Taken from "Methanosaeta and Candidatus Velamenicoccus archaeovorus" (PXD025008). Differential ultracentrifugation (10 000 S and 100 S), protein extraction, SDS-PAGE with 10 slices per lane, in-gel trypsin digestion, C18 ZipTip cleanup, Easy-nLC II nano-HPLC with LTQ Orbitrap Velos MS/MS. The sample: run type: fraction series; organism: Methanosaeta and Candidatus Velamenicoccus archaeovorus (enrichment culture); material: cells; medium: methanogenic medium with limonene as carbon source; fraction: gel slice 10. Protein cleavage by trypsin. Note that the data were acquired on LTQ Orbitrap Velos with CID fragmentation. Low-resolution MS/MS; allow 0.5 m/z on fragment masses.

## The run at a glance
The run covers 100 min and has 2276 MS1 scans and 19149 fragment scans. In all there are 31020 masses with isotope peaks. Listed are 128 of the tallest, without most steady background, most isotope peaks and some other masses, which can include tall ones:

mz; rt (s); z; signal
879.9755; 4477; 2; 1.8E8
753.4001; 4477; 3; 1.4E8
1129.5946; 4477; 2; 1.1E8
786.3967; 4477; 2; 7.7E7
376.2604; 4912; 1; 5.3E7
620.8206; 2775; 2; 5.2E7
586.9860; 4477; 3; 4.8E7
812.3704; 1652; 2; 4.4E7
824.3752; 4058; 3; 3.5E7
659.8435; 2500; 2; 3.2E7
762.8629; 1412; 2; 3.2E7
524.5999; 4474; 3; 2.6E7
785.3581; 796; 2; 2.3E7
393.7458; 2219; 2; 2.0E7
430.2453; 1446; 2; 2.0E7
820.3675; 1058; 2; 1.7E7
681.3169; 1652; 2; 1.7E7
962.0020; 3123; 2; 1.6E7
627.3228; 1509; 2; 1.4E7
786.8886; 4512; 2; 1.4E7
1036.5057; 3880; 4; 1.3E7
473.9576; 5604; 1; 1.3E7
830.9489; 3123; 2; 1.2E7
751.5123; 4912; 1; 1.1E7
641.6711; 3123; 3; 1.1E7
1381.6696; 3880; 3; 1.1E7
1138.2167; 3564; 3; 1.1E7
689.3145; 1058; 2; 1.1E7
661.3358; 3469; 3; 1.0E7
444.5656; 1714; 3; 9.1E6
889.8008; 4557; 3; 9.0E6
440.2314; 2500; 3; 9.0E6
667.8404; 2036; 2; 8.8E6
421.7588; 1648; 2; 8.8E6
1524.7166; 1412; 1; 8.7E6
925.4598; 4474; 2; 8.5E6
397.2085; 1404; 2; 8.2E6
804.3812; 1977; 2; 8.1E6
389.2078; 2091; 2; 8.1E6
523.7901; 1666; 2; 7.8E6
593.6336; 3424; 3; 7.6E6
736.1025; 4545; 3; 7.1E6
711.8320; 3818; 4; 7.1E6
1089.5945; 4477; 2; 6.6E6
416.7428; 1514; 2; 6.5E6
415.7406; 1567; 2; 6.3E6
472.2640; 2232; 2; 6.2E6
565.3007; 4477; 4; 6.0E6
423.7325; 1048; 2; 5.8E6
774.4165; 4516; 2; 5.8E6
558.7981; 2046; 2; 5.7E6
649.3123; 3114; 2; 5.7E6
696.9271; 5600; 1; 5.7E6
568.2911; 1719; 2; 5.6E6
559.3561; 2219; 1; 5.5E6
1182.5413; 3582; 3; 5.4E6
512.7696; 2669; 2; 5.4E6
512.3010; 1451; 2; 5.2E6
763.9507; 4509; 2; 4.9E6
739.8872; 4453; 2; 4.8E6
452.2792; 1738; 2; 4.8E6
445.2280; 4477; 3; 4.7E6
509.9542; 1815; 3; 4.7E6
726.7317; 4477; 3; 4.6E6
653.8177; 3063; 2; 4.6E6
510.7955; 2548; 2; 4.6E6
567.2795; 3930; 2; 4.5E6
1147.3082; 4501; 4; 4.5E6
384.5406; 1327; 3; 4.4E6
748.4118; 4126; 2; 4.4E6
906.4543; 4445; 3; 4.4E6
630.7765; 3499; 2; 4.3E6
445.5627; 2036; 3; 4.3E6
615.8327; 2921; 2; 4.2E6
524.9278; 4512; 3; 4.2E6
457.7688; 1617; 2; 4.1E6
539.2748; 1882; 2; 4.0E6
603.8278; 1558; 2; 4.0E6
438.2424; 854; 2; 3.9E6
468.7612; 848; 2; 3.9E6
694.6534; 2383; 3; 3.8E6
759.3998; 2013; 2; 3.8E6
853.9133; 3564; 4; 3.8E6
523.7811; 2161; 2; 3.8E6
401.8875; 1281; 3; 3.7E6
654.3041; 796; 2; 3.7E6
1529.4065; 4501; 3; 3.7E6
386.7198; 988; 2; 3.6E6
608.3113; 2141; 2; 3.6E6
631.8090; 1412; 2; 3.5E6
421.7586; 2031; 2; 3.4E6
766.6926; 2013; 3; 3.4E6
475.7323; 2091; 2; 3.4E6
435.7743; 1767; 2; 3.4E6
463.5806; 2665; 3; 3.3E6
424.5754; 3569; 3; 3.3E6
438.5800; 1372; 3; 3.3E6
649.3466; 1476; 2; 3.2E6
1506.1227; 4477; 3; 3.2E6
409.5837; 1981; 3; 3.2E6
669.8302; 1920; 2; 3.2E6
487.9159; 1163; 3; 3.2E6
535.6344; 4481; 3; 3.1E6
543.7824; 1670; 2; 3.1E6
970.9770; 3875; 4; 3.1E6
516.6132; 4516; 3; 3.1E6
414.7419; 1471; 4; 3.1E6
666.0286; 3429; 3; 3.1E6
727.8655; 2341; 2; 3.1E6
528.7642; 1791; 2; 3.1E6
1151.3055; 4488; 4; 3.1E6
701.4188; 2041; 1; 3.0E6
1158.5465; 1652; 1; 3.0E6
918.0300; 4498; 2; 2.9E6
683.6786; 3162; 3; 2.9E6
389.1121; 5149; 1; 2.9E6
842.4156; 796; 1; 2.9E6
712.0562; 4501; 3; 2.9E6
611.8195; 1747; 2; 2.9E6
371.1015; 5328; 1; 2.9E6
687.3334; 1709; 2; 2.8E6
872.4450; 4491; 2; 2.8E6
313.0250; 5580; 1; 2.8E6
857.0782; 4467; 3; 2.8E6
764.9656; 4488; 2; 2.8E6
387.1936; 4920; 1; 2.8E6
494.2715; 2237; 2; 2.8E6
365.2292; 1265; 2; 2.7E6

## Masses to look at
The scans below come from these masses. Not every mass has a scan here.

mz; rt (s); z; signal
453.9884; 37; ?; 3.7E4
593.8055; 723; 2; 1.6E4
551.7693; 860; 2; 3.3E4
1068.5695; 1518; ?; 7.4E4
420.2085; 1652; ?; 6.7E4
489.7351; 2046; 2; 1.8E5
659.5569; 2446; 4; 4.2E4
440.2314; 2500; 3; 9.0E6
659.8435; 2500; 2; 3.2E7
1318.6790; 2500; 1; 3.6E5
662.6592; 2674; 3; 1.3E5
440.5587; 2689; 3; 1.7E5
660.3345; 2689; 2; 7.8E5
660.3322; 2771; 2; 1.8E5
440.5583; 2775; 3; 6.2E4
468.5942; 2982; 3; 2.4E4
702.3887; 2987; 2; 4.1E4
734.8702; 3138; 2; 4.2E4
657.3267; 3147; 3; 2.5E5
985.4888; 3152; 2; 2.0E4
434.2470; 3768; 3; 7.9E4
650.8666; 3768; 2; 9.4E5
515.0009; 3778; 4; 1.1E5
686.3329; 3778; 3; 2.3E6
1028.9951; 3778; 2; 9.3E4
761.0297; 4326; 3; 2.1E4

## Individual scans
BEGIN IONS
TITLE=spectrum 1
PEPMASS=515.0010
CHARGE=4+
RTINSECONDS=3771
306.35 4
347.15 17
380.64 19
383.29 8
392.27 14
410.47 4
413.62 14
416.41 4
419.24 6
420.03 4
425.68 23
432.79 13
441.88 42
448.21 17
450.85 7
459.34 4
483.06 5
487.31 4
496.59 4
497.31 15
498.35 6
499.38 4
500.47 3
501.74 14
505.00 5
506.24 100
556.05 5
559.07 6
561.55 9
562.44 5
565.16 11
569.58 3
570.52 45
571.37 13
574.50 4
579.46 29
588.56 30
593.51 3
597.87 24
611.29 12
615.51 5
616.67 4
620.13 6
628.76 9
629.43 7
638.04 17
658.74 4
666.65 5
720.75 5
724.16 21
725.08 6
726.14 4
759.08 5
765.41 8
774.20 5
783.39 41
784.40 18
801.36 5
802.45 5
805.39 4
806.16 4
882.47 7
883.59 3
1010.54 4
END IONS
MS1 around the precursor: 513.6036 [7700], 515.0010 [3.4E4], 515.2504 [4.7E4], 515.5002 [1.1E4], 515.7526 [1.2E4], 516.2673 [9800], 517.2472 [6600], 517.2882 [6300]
Possible identities: {"ETVKEDVVQFVGDYTDGR": "fairly high"}
Fragment annotation: 441.88 [y8^2] | 783.39 [y7] | 588.56 [b10^2] | 579.46 [y10^2 or b10-H2O^2] | 724.16 [b13^2] | 638.04 [b11^2] | 448.21 [y4] | 347.15 [y3] | 392.27 [y7^2 or b7-H2O^2] | 611.29 [y5] | 628.76 [y11^2 or b11-H2O^2] | 765.41 [y7-H2O] | 801.36 [b7] | 805.39 [b14^2]

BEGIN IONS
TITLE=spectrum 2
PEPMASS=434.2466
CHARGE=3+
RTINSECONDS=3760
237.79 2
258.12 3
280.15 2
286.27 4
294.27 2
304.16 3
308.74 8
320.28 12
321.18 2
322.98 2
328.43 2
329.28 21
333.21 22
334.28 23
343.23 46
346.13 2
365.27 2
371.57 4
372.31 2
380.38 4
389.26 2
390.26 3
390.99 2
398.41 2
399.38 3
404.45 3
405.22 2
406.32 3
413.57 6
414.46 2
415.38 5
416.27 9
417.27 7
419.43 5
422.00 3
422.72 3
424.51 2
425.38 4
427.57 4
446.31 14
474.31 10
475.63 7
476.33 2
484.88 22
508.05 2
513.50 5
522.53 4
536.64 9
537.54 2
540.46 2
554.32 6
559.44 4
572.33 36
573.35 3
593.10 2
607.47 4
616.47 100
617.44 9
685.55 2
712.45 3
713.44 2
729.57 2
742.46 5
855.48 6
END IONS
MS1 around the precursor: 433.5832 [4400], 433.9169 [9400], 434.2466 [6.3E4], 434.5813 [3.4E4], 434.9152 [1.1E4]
Possible identities: {"AWVNTLGLLGEK": "high"}
Fragment annotation: 616.47 [y6] | 343.23 [b6^2] | 572.33 [b5] | 334.28 [b6-H2O^2] | 333.21 [y3] | 484.88 [b9^2] | 329.28 [a3] | 446.31 [y4] | 617.44 [y6 isotope] | 308.74 [y6^2] | 554.32 [b5-H2O] | 855.48 [b8] | 742.46 [b7] | 522.53 [y10^2] | 559.44 [y5] | 258.12 [b2] | 573.35 [b5 isotope] | 365.27 [y7^2] | 685.55 [b6]

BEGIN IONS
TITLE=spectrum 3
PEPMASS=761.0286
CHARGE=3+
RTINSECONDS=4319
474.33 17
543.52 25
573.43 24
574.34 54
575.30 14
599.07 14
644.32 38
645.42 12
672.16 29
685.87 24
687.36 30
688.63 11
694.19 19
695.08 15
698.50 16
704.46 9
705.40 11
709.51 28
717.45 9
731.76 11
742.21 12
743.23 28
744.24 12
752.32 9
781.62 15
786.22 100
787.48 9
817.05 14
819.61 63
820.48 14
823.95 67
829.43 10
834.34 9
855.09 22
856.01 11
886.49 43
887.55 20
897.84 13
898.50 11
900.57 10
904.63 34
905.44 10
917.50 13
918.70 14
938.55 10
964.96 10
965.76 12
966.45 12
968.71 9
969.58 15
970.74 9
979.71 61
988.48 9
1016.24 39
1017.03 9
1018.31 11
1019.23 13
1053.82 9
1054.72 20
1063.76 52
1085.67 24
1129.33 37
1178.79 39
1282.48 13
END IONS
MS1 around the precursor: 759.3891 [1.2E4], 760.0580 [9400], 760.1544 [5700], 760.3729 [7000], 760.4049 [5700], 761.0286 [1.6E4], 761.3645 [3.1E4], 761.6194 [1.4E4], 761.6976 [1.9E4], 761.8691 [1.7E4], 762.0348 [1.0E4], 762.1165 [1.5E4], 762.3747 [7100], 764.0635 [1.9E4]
Possible identities: {"SYPSGSSDLEQMIGNAAVEVAR": "fairly high"}
Fragment annotation: 819.61 [b16^2] | 886.49 [y9] | 1016.24 [y20^2] | 644.32 [y6] | 904.63 [b18^2] | 573.43 [y5] | 855.09 [b17^2] | 887.55 [y9 isotope] | 474.33 [y4] | 698.50 [b13^2 or y7-NH3] | 1282.48 [b12] | 645.42 [y6 isotope] | 829.43 [y8]

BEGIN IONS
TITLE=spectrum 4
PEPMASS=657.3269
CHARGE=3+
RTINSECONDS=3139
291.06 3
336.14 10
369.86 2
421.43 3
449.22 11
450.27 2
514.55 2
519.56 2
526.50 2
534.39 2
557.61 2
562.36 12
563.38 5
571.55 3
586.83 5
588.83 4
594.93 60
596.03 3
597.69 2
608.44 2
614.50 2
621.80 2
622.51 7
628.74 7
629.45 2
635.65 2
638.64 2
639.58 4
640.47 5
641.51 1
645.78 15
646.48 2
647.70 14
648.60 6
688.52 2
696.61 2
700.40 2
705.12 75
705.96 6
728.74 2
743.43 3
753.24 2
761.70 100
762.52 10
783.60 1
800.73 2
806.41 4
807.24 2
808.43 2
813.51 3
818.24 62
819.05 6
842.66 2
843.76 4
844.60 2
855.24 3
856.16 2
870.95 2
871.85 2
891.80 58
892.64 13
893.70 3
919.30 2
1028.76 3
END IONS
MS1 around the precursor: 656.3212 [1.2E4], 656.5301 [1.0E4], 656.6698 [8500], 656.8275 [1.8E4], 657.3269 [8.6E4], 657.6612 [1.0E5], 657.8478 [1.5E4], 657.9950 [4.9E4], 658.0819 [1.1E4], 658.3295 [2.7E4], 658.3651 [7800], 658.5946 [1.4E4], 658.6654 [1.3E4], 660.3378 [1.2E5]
Possible identities: {"GMFLIDNQEAIKNEYGK": "fairly high"}
Fragment annotation: 761.70 [y13^2] | 705.12 [y12^2] | 818.24 [y14^2] | 594.93 [y15^3] | 891.80 [y15^2] | 647.70 [y11^2] | 562.36 [b5] | 449.22 [b4] | 336.14 [b3] | 563.38 [b5 isotope] | 450.27 [b4 isotope]

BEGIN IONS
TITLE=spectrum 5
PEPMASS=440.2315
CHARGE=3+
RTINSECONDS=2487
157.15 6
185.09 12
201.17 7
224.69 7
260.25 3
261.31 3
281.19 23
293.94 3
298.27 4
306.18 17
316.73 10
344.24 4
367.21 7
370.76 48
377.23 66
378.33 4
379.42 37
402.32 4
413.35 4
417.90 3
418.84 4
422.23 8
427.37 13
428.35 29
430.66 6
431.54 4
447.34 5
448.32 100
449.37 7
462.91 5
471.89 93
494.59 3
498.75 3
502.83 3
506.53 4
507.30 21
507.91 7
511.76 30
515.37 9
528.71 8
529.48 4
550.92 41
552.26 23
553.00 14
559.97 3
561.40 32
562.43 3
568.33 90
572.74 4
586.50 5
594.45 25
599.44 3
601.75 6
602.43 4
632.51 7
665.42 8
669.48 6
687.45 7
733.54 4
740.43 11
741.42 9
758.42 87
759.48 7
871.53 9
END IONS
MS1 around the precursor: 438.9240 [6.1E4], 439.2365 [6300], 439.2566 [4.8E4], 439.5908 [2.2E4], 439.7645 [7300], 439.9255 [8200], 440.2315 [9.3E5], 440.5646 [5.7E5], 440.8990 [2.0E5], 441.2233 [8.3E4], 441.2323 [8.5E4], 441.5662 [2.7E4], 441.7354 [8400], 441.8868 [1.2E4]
Possible identities: {"LSANEATAIAAMR": "high"}
Fragment annotation: 448.32 [y4] | 471.89 [b10^2] | 568.33 [b6-H2O] | 758.42 [b8] | 377.23 [y3] | 370.76 [b8-H2O^2] | 561.40 [y5] | 594.45 [y12-H2O^2] | 281.19 [y5^2] | 507.30 [b11^2] | 306.18 [y2] | 427.37 [b9-H2O^2] | 740.43 [b8-H2O] | 316.73 [y6^2] | 871.53 [b9] | 515.37 [b5 or y10-H2O^2] | 201.17 [b2] | 687.45 [b7] | 224.69 [y4^2] | 759.48 [b8 isotope] | 449.37 [y4 isotope] | 367.21 [y7^2] | 632.51 [y6] | 157.15 [y1-H2O] | 586.50 [b6] | 733.54 [y7] | 344.24 [b7^2] | 378.33 [y3 isotope] | 562.43 [y5 isotope] | 559.97 [y11^2]

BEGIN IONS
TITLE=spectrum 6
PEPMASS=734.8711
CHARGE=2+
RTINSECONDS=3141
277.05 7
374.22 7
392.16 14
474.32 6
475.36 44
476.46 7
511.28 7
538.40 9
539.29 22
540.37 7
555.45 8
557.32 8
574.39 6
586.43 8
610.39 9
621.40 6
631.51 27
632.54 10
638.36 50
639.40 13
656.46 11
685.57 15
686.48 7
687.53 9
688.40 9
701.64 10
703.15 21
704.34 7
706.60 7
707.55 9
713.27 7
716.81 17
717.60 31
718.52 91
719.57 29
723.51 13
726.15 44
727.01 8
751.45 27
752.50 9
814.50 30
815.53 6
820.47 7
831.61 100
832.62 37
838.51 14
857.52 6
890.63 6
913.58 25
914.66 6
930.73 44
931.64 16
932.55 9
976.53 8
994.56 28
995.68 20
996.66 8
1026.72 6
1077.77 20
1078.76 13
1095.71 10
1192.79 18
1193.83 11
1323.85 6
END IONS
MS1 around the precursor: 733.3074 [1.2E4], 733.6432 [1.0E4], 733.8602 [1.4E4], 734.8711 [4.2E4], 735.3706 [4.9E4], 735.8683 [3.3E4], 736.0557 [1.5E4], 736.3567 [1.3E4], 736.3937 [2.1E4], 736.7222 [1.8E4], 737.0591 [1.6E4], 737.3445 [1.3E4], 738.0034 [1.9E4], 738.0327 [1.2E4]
Possible identities: {"M(ox)EDFVISGVTLNK": "high"}
Fragment annotation: 831.61 [y8] | 718.52 [y7] | 638.36 [b5] | 475.36 [y4] | 726.15 [prec-H2O^2] | 930.73 [y9] | 832.62 [y8 isotope] | 719.57 [y7 isotope] | 994.56 [b9] | 751.45 [b6] | 631.51 [y6] | 913.58 [y9-NH3] | 539.29 [b4] | 995.68 [b9 isotope] | 1077.77 [y10] | 1192.79 [y11] | 931.64 [y9 isotope] | 838.51 [b7] | 392.16 [b3] | 639.40 [b5 isotope] | 1078.76 [y10 isotope] | 1193.83 [y11 isotope] | 1095.71 [b10] | 632.54 [y6 isotope] | 752.50 [b6 isotope] | 610.39 [a5] | 976.53 [b9-H2O] | 277.05 [b2] | 374.22 [b3-H2O] | 476.46 [y4 isotope] | 540.37 [b4 isotope] | 511.28 [a4] | 820.47 [b7-H2O] | 914.66 [y9-NH3 isotope] | 574.39 [y5] | 621.40 [b5-NH3]

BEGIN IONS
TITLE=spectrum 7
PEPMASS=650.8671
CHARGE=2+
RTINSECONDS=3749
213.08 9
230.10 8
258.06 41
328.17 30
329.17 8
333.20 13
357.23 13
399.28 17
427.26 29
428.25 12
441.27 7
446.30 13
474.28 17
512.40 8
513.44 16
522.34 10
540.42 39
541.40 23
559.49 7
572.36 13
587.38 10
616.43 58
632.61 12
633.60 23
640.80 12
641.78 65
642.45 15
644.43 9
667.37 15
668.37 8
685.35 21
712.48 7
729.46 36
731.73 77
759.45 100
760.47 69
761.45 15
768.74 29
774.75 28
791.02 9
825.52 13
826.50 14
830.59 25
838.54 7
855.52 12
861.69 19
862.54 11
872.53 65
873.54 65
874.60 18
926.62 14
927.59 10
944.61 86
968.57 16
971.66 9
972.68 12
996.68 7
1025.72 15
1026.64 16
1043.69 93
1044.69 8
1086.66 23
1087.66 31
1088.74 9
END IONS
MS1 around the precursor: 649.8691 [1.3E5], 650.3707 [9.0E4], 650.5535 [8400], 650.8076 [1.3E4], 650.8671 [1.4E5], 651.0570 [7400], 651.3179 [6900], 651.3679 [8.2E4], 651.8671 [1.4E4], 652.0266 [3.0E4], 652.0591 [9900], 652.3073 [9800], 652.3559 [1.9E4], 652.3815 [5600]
Same neutral mass as scan 2, in a different charge state and at about the same time. Shared peaks include scan 2's b5, b6, b8, y3, y4, y5, y6 and y10^2.
Possible identities: {"AWVNTLGLLGEK": "high"}
Fragment annotation: 1043.69 [y10] | 944.61 [y9] | 641.78 [prec-H2O^2] | 616.43 [y6] | 258.06 [b2] | 729.46 [y7] | 830.59 [y8] | 685.35 [b6] | 968.57 [b9] | 1026.64 [y10-NH3] | 667.37 [b6-H2O] | 1025.72 [b10] | 926.62 [y9-H2O] | 572.36 [b5] | 357.23 [b3] | 446.30 [y4] | 333.20 [y3] | 855.52 [b8] | 522.34 [y10^2] | 230.10 [a2] | 1044.69 [y10 isotope] | 838.54 [b8-NH3] | 559.49 [y5] | 712.48 [y7-NH3]

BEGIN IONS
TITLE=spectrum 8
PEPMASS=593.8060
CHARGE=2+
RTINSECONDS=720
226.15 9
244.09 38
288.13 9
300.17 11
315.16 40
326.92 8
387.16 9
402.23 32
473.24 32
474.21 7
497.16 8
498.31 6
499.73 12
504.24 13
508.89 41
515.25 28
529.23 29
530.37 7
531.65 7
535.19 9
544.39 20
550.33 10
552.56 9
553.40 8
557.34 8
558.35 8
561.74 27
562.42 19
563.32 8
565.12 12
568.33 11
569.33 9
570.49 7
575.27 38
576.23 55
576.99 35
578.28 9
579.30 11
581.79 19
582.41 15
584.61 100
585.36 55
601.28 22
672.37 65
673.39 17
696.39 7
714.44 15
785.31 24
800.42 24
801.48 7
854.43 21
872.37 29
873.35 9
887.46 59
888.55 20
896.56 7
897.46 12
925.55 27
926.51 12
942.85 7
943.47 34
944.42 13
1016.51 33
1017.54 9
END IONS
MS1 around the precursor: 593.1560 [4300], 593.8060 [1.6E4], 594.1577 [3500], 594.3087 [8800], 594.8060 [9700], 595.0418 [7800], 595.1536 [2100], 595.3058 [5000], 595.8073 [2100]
Possible identities: {"VAESQAQASAPK": "high"}
Fragment annotation: 584.61 [prec-H2O^2] | 672.37 [y7] | 887.46 [y9] | 508.89 [y10^2] | 315.16 [y3] | 244.09 [y2] | 943.47 [b10] | 1016.51 [y10] | 473.24 [y5] | 402.23 [y4] | 872.37 [b9] | 515.25 [b5] | 785.31 [b8] | 800.42 [y8] | 601.28 [y6] | 854.43 [b9-H2O] | 888.55 [y9 isotope] | 544.39 [y11^2] | 673.39 [y7 isotope] | 714.44 [b7] | 944.42 [b10 isotope] | 300.17 [b3] | 568.33 [b6-H2O] | 1017.54 [y10 isotope] | 873.35 [b9 isotope] | 387.16 [b4] | 226.15 [y2-H2O] | 497.16 [b5-H2O] | 558.35 [a6] | 696.39 [b7-H2O] | 801.48 [y8 isotope] | 474.21 [y5 isotope]

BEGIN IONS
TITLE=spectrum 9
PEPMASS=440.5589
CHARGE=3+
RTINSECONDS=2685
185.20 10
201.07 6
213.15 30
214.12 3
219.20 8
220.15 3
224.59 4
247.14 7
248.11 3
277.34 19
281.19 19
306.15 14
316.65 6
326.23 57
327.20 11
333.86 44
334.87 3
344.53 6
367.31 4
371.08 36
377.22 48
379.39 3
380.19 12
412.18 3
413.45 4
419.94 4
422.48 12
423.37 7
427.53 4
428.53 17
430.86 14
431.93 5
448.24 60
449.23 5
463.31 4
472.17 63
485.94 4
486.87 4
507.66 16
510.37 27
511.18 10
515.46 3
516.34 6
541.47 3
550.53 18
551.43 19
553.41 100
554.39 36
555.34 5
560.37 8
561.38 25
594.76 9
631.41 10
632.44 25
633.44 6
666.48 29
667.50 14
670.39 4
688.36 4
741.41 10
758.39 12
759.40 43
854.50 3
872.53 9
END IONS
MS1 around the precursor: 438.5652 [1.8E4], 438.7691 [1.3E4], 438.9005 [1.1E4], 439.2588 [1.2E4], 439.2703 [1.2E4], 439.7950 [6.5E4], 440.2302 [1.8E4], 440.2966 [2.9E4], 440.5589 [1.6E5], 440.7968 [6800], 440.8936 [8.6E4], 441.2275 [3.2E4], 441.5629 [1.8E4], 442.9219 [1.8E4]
Against scan 5, the neutral mass is about 0.98 Da heavier. The peaks in common include scan 5's y3, y4, y5, y5^2, y6, y6^2, y7^2 and y11^2.
Possible identities: {"LSAN(deam)EATAIAAMR": "fairly high"}
Fragment annotation: 472.17 [b10^2] | 448.24 [y4] | 377.22 [y3] | 759.40 [b8] | 561.38 [y5] | 632.44 [y6] | 281.19 [y5^2] | 551.43 [y11-H2O^2] | 507.66 [b11^2] | 306.15 [y2] | 380.19 [b8^2] | 741.41 [b8-H2O] | 872.53 [b9] | 560.37 [y11^2] | 316.65 [y6^2] | 201.07 [b2] | 633.44 [y6 isotope] | 516.34 [b5] | 449.23 [y4 isotope] | 688.36 [b7] | 367.31 [y7^2] | 854.50 [b9-H2O]

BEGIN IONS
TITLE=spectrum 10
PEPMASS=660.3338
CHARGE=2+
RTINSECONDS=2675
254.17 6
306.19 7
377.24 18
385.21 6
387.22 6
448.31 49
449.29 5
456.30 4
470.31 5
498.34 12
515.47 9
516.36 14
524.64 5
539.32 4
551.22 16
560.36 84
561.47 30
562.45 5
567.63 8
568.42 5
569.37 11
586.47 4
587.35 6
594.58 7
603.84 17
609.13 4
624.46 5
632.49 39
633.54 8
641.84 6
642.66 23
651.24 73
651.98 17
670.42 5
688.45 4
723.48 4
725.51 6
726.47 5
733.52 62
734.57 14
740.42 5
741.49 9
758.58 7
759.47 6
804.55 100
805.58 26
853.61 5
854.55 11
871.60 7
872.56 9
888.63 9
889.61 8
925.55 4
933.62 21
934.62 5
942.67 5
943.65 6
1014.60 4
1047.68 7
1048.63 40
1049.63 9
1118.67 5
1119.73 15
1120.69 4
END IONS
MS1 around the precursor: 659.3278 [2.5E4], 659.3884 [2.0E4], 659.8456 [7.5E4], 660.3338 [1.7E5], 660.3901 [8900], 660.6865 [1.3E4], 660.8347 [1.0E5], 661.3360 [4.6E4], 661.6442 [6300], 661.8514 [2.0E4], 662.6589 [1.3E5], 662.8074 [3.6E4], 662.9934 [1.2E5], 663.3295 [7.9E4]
The same neutral mass as scan 9, at another charge and at about the same time. Shared peaks include scan 9's b8, b9, y2, y3, y4, y5, y6 and y11^2.
Possible identities: {"LSAN(deam)EATAIAAMR": "high"}
Fragment annotation: 804.55 [y8] | 560.36 [y11^2] | 651.24 [prec-H2O^2] | 733.52 [y7] | 448.31 [y4] | 1048.63 [y10] | 632.49 [y6] | 561.47 [y5] | 805.58 [y8 isotope] | 933.62 [y9] | 377.24 [y3] | 603.84 [y12^2] | 1119.73 [y11] | 734.57 [y7 isotope] | 516.36 [b5] | 498.34 [b5-H2O] | 569.37 [b6-H2O] | 854.55 [b9-H2O] | 1049.63 [y10 isotope] | 872.56 [b9] | 741.49 [b8-H2O] | 633.54 [y6 isotope] | 306.19 [y2] | 254.17 [b3-H2O] | 759.47 [b8] | 587.35 [b6] | 387.22 [b4] | 943.65 [b10] | 449.29 [y4 isotope] | 934.62 [y9 isotope] | 562.45 [y5 isotope] | 670.42 [b7-H2O] | 1120.69 [y11 isotope] | 688.45 [b7] | 925.55 [b10-H2O] | 1014.60 [b11]

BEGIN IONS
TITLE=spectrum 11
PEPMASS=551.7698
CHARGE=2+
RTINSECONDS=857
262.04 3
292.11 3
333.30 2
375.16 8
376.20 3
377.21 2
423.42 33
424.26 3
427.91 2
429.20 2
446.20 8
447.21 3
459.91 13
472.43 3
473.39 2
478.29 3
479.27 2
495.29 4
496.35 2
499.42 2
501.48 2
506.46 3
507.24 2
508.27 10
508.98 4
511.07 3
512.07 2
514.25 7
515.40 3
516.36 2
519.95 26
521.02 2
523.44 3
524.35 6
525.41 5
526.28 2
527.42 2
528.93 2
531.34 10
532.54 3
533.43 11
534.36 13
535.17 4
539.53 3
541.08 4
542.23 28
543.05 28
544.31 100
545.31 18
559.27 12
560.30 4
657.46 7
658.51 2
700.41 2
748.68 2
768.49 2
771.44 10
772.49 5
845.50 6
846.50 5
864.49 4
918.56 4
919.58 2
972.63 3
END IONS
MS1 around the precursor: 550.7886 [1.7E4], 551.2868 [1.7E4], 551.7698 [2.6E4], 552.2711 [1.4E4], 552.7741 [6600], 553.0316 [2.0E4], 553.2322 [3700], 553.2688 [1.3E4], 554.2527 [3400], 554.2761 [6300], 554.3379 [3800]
Possible identities: {"SPM(ox)NIPAGGSR": "high"}
Fragment annotation: 544.31 [y6] | 543.05 [prec-H2O^2] | 542.23 [b5-NH3] | 545.31 [y6 isotope] | 459.91 [y9^2] | 559.27 [b5] | 508.27 [y10^2] | 771.44 [y8] | 531.34 [a5] | 446.20 [b4] | 657.46 [y7] | 772.49 [y8 isotope] | 918.56 [y9] | 560.30 [b5 isotope] | 376.20 [y4] | 658.51 [y7 isotope] | 919.58 [y9 isotope]

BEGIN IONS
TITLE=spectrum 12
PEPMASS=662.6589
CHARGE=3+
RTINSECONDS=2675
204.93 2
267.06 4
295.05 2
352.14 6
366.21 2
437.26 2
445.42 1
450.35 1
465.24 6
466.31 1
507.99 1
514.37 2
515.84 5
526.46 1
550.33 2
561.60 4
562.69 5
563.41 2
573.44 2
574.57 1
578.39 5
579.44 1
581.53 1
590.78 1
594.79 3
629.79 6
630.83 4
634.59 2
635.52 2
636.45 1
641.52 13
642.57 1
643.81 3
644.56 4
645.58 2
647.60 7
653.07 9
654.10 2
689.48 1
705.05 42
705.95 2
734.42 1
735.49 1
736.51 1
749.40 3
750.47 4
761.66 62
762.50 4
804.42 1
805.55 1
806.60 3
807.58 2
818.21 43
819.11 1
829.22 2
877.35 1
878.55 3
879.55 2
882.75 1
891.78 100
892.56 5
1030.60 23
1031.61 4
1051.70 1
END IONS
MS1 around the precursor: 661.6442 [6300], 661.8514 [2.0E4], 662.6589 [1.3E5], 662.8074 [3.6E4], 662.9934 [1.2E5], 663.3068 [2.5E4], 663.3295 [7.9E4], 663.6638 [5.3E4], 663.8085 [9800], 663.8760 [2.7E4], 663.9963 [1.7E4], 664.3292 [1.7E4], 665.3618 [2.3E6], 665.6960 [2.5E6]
Against scan 4, this peptide measures about 16.00 Da heavier. The peaks in common include that scan's y11^2, y12^2, y13^2, y14^2 and y15^3. Shifted by that mass: that scan's b3 to 352.14, b4 to 465.24, b5 to 578.39.
Possible identities: {"GM(ox)FLIDNQEAIKNEYGK": "high"}
Fragment annotation: 891.78 [y15^2 or b15^2] | 761.66 [y13^2] | 818.21 [y14^2] | 705.05 [y12^2] | 647.60 [y11^2] | 352.14 [b3] | 465.24 [b4] | 578.39 [b5] | 643.81 [y16^3] | 594.79 [y15^3] | 204.93 [b2] | 466.31 [b4 isotope] | 579.44 [b5 isotope]

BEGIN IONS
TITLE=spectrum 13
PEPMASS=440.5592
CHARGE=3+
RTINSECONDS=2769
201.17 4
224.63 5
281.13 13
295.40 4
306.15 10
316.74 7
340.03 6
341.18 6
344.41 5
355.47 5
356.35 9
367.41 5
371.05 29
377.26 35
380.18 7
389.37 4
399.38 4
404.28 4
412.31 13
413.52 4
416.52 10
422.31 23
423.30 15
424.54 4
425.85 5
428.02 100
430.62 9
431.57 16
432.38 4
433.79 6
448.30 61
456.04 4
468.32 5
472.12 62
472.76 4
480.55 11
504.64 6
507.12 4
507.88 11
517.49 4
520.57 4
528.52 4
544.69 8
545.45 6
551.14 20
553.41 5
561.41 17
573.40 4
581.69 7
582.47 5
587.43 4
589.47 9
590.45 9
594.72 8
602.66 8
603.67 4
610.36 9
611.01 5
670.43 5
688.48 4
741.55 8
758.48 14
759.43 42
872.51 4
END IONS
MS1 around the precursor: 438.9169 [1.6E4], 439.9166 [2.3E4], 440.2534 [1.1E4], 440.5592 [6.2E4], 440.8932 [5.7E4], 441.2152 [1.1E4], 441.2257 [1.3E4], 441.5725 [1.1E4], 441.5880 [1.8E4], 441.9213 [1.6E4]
Same precursor as scan 9. Shared peaks include scan 9's b11^2, y2, y3, y4, y5, y5^2, y6^2 and y7^2.
Possible identities: {"LSAN(deam)EATAIAAMR": "fairly high"}
Fragment annotation: 428.02 [b9-H2O^2] | 472.12 [b10^2] | 448.30 [y4] | 759.43 [b8] | 377.26 [y3] | 561.41 [y5] | 281.13 [y5^2] | 507.88 [b11^2] | 306.15 [y2] | 316.74 [y6^2] | 367.41 [y7^2] | 872.51 [b9] | 688.48 [b7] | 201.17 [b2] | 587.43 [b6] | 573.40 [b12^2]

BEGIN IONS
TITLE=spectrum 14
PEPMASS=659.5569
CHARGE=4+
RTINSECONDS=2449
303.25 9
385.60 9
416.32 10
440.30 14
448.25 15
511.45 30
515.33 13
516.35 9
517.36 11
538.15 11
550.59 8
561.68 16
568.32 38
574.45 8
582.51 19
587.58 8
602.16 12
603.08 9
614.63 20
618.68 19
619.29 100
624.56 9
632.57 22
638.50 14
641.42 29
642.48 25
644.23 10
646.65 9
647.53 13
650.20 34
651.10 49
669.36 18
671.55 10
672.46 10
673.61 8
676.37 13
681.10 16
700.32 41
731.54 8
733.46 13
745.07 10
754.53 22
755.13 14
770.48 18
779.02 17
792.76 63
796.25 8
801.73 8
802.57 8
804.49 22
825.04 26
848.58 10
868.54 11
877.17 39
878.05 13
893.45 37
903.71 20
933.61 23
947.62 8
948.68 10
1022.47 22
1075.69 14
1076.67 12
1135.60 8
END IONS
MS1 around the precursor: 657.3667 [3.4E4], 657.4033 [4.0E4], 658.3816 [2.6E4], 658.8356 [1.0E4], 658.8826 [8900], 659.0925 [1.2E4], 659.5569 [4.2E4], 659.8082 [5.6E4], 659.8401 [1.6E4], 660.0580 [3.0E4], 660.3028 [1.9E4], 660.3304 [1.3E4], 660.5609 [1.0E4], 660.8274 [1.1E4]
Possible identities: {"YPNYAMNVGHQGEYAGITSAAHAGR": "high"}
Fragment annotation: 792.76 [y23^3] | 700.32 [y21^3] | 877.17 [b16^2] | 511.45 [y5] | 825.04 [y24^3] | 933.61 [b17^2] | 582.51 [y6] | 770.48 [y8] | 669.36 [y7] | 681.10 [y14^2] | 638.50 [b11^2] | 440.30 [y4] | 538.15 [b4] | 745.07 [y15^2] | 948.68 [y19^2] | 848.58 [b15^2] | 303.25 [y3] | 731.54 [b13^2] | 574.45 [b10^2]

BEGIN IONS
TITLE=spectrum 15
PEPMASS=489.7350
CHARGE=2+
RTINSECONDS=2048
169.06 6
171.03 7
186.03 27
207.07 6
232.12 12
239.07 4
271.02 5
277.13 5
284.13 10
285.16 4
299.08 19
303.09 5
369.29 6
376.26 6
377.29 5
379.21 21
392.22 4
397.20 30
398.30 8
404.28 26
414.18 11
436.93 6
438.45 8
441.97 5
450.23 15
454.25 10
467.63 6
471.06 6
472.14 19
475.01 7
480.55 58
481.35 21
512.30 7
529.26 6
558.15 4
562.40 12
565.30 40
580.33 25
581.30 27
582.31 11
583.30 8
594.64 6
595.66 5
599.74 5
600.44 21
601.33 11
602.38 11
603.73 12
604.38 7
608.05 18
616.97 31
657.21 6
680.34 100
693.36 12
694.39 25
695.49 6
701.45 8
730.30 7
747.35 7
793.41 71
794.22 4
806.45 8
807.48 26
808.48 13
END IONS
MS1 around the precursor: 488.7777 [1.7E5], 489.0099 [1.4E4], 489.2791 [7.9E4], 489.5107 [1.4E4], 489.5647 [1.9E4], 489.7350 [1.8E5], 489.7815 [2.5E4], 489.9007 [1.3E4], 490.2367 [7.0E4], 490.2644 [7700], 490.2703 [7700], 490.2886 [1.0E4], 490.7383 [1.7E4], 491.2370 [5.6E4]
Possible identities: {"ANIDDAFGR": "high"}
Fragment annotation: 680.34 [y6] | 793.41 [y7] | 480.55 [prec-H2O^2] | 565.30 [y5] | 397.20 [y7^2 or b4-NH3] | 186.03 [b2] | 379.21 [y3] | 299.08 [b3] | 450.23 [y4] | 232.12 [y2] | 414.18 [b4] | 454.25 [y8^2] | 730.30 [b7-NH3] | 747.35 [b7] | 169.06 [b2-NH3] | 529.26 [b5] | 794.22 [y7 isotope]

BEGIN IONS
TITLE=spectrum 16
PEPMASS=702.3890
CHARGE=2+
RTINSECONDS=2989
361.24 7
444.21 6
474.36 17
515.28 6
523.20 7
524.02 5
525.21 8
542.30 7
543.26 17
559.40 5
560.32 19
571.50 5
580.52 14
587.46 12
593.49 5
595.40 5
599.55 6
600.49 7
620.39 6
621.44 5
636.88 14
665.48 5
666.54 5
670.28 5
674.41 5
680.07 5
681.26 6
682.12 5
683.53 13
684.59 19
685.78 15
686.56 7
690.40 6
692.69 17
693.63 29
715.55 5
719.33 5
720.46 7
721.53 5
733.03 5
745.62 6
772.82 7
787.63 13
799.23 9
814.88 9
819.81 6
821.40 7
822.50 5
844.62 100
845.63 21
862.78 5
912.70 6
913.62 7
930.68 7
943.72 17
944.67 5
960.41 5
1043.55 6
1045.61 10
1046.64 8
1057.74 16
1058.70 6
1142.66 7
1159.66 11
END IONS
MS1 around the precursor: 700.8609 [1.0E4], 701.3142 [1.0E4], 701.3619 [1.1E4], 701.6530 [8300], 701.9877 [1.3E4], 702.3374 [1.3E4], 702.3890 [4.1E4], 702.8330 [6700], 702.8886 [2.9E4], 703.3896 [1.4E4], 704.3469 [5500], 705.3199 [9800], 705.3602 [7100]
Possible identities: {"MGSANVGSLIIVSR": "high"}
Fragment annotation: 844.62 [y8] | 693.63 [prec-H2O^2] | 845.63 [y8 isotope] | 560.32 [b6] | 943.72 [y9] | 474.36 [y4] | 543.26 [b6-NH3] | 1057.74 [y10] | 636.88 [y13^2] | 787.63 [y7] | 683.53 [y6-NH3] | 587.46 [y5] | 361.24 [y3] | 1142.66 [b12] | 930.68 [b10] | 542.30 [b6-H2O] | 1058.70 [y10 isotope] | 444.21 [b5-NH3] | 1043.55 [b11] | 944.67 [y9 isotope]

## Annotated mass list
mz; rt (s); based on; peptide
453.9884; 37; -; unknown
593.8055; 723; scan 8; VAESQAQASAPK
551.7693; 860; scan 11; SPM(ox)NIPAGGSR
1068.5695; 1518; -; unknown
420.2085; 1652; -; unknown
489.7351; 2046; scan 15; ANIDDAFGR
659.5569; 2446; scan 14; YPNYAMNVGHQGEYAGITSAAHAGR
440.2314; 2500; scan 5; LSANEATAIAAMR
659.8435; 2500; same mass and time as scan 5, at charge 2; LSANEATAIAAMR
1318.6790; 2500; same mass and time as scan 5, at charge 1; LSANEATAIAAMR
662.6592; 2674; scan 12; GM(ox)FLIDNQEAIKNEYGK
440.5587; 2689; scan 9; LSAN(deam)EATAIAAMR
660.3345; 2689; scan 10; LSAN(deam)EATAIAAMR
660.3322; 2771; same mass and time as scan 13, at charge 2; LSAN(deam)EATAIAAMR
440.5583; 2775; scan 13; LSAN(deam)EATAIAAMR
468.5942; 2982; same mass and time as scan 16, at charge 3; MGSANVGSLIIVSR
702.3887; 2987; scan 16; MGSANVGSLIIVSR
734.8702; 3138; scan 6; M(ox)EDFVISGVTLNK
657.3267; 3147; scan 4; GMFLIDNQEAIKNEYGK
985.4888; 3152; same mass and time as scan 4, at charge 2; GMFLIDNQEAIKNEYGK
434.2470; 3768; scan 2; AWVNTLGLLGEK
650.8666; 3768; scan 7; AWVNTLGLLGEK
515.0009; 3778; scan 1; ETVKEDVVQFVGDYTDGR
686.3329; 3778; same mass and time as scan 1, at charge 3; ETVKEDVVQFVGDYTDGR
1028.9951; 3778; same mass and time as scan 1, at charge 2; ETVKEDVVQFVGDYTDGR
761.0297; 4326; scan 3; SYPSGSSDLEQMIGNAAVEVAR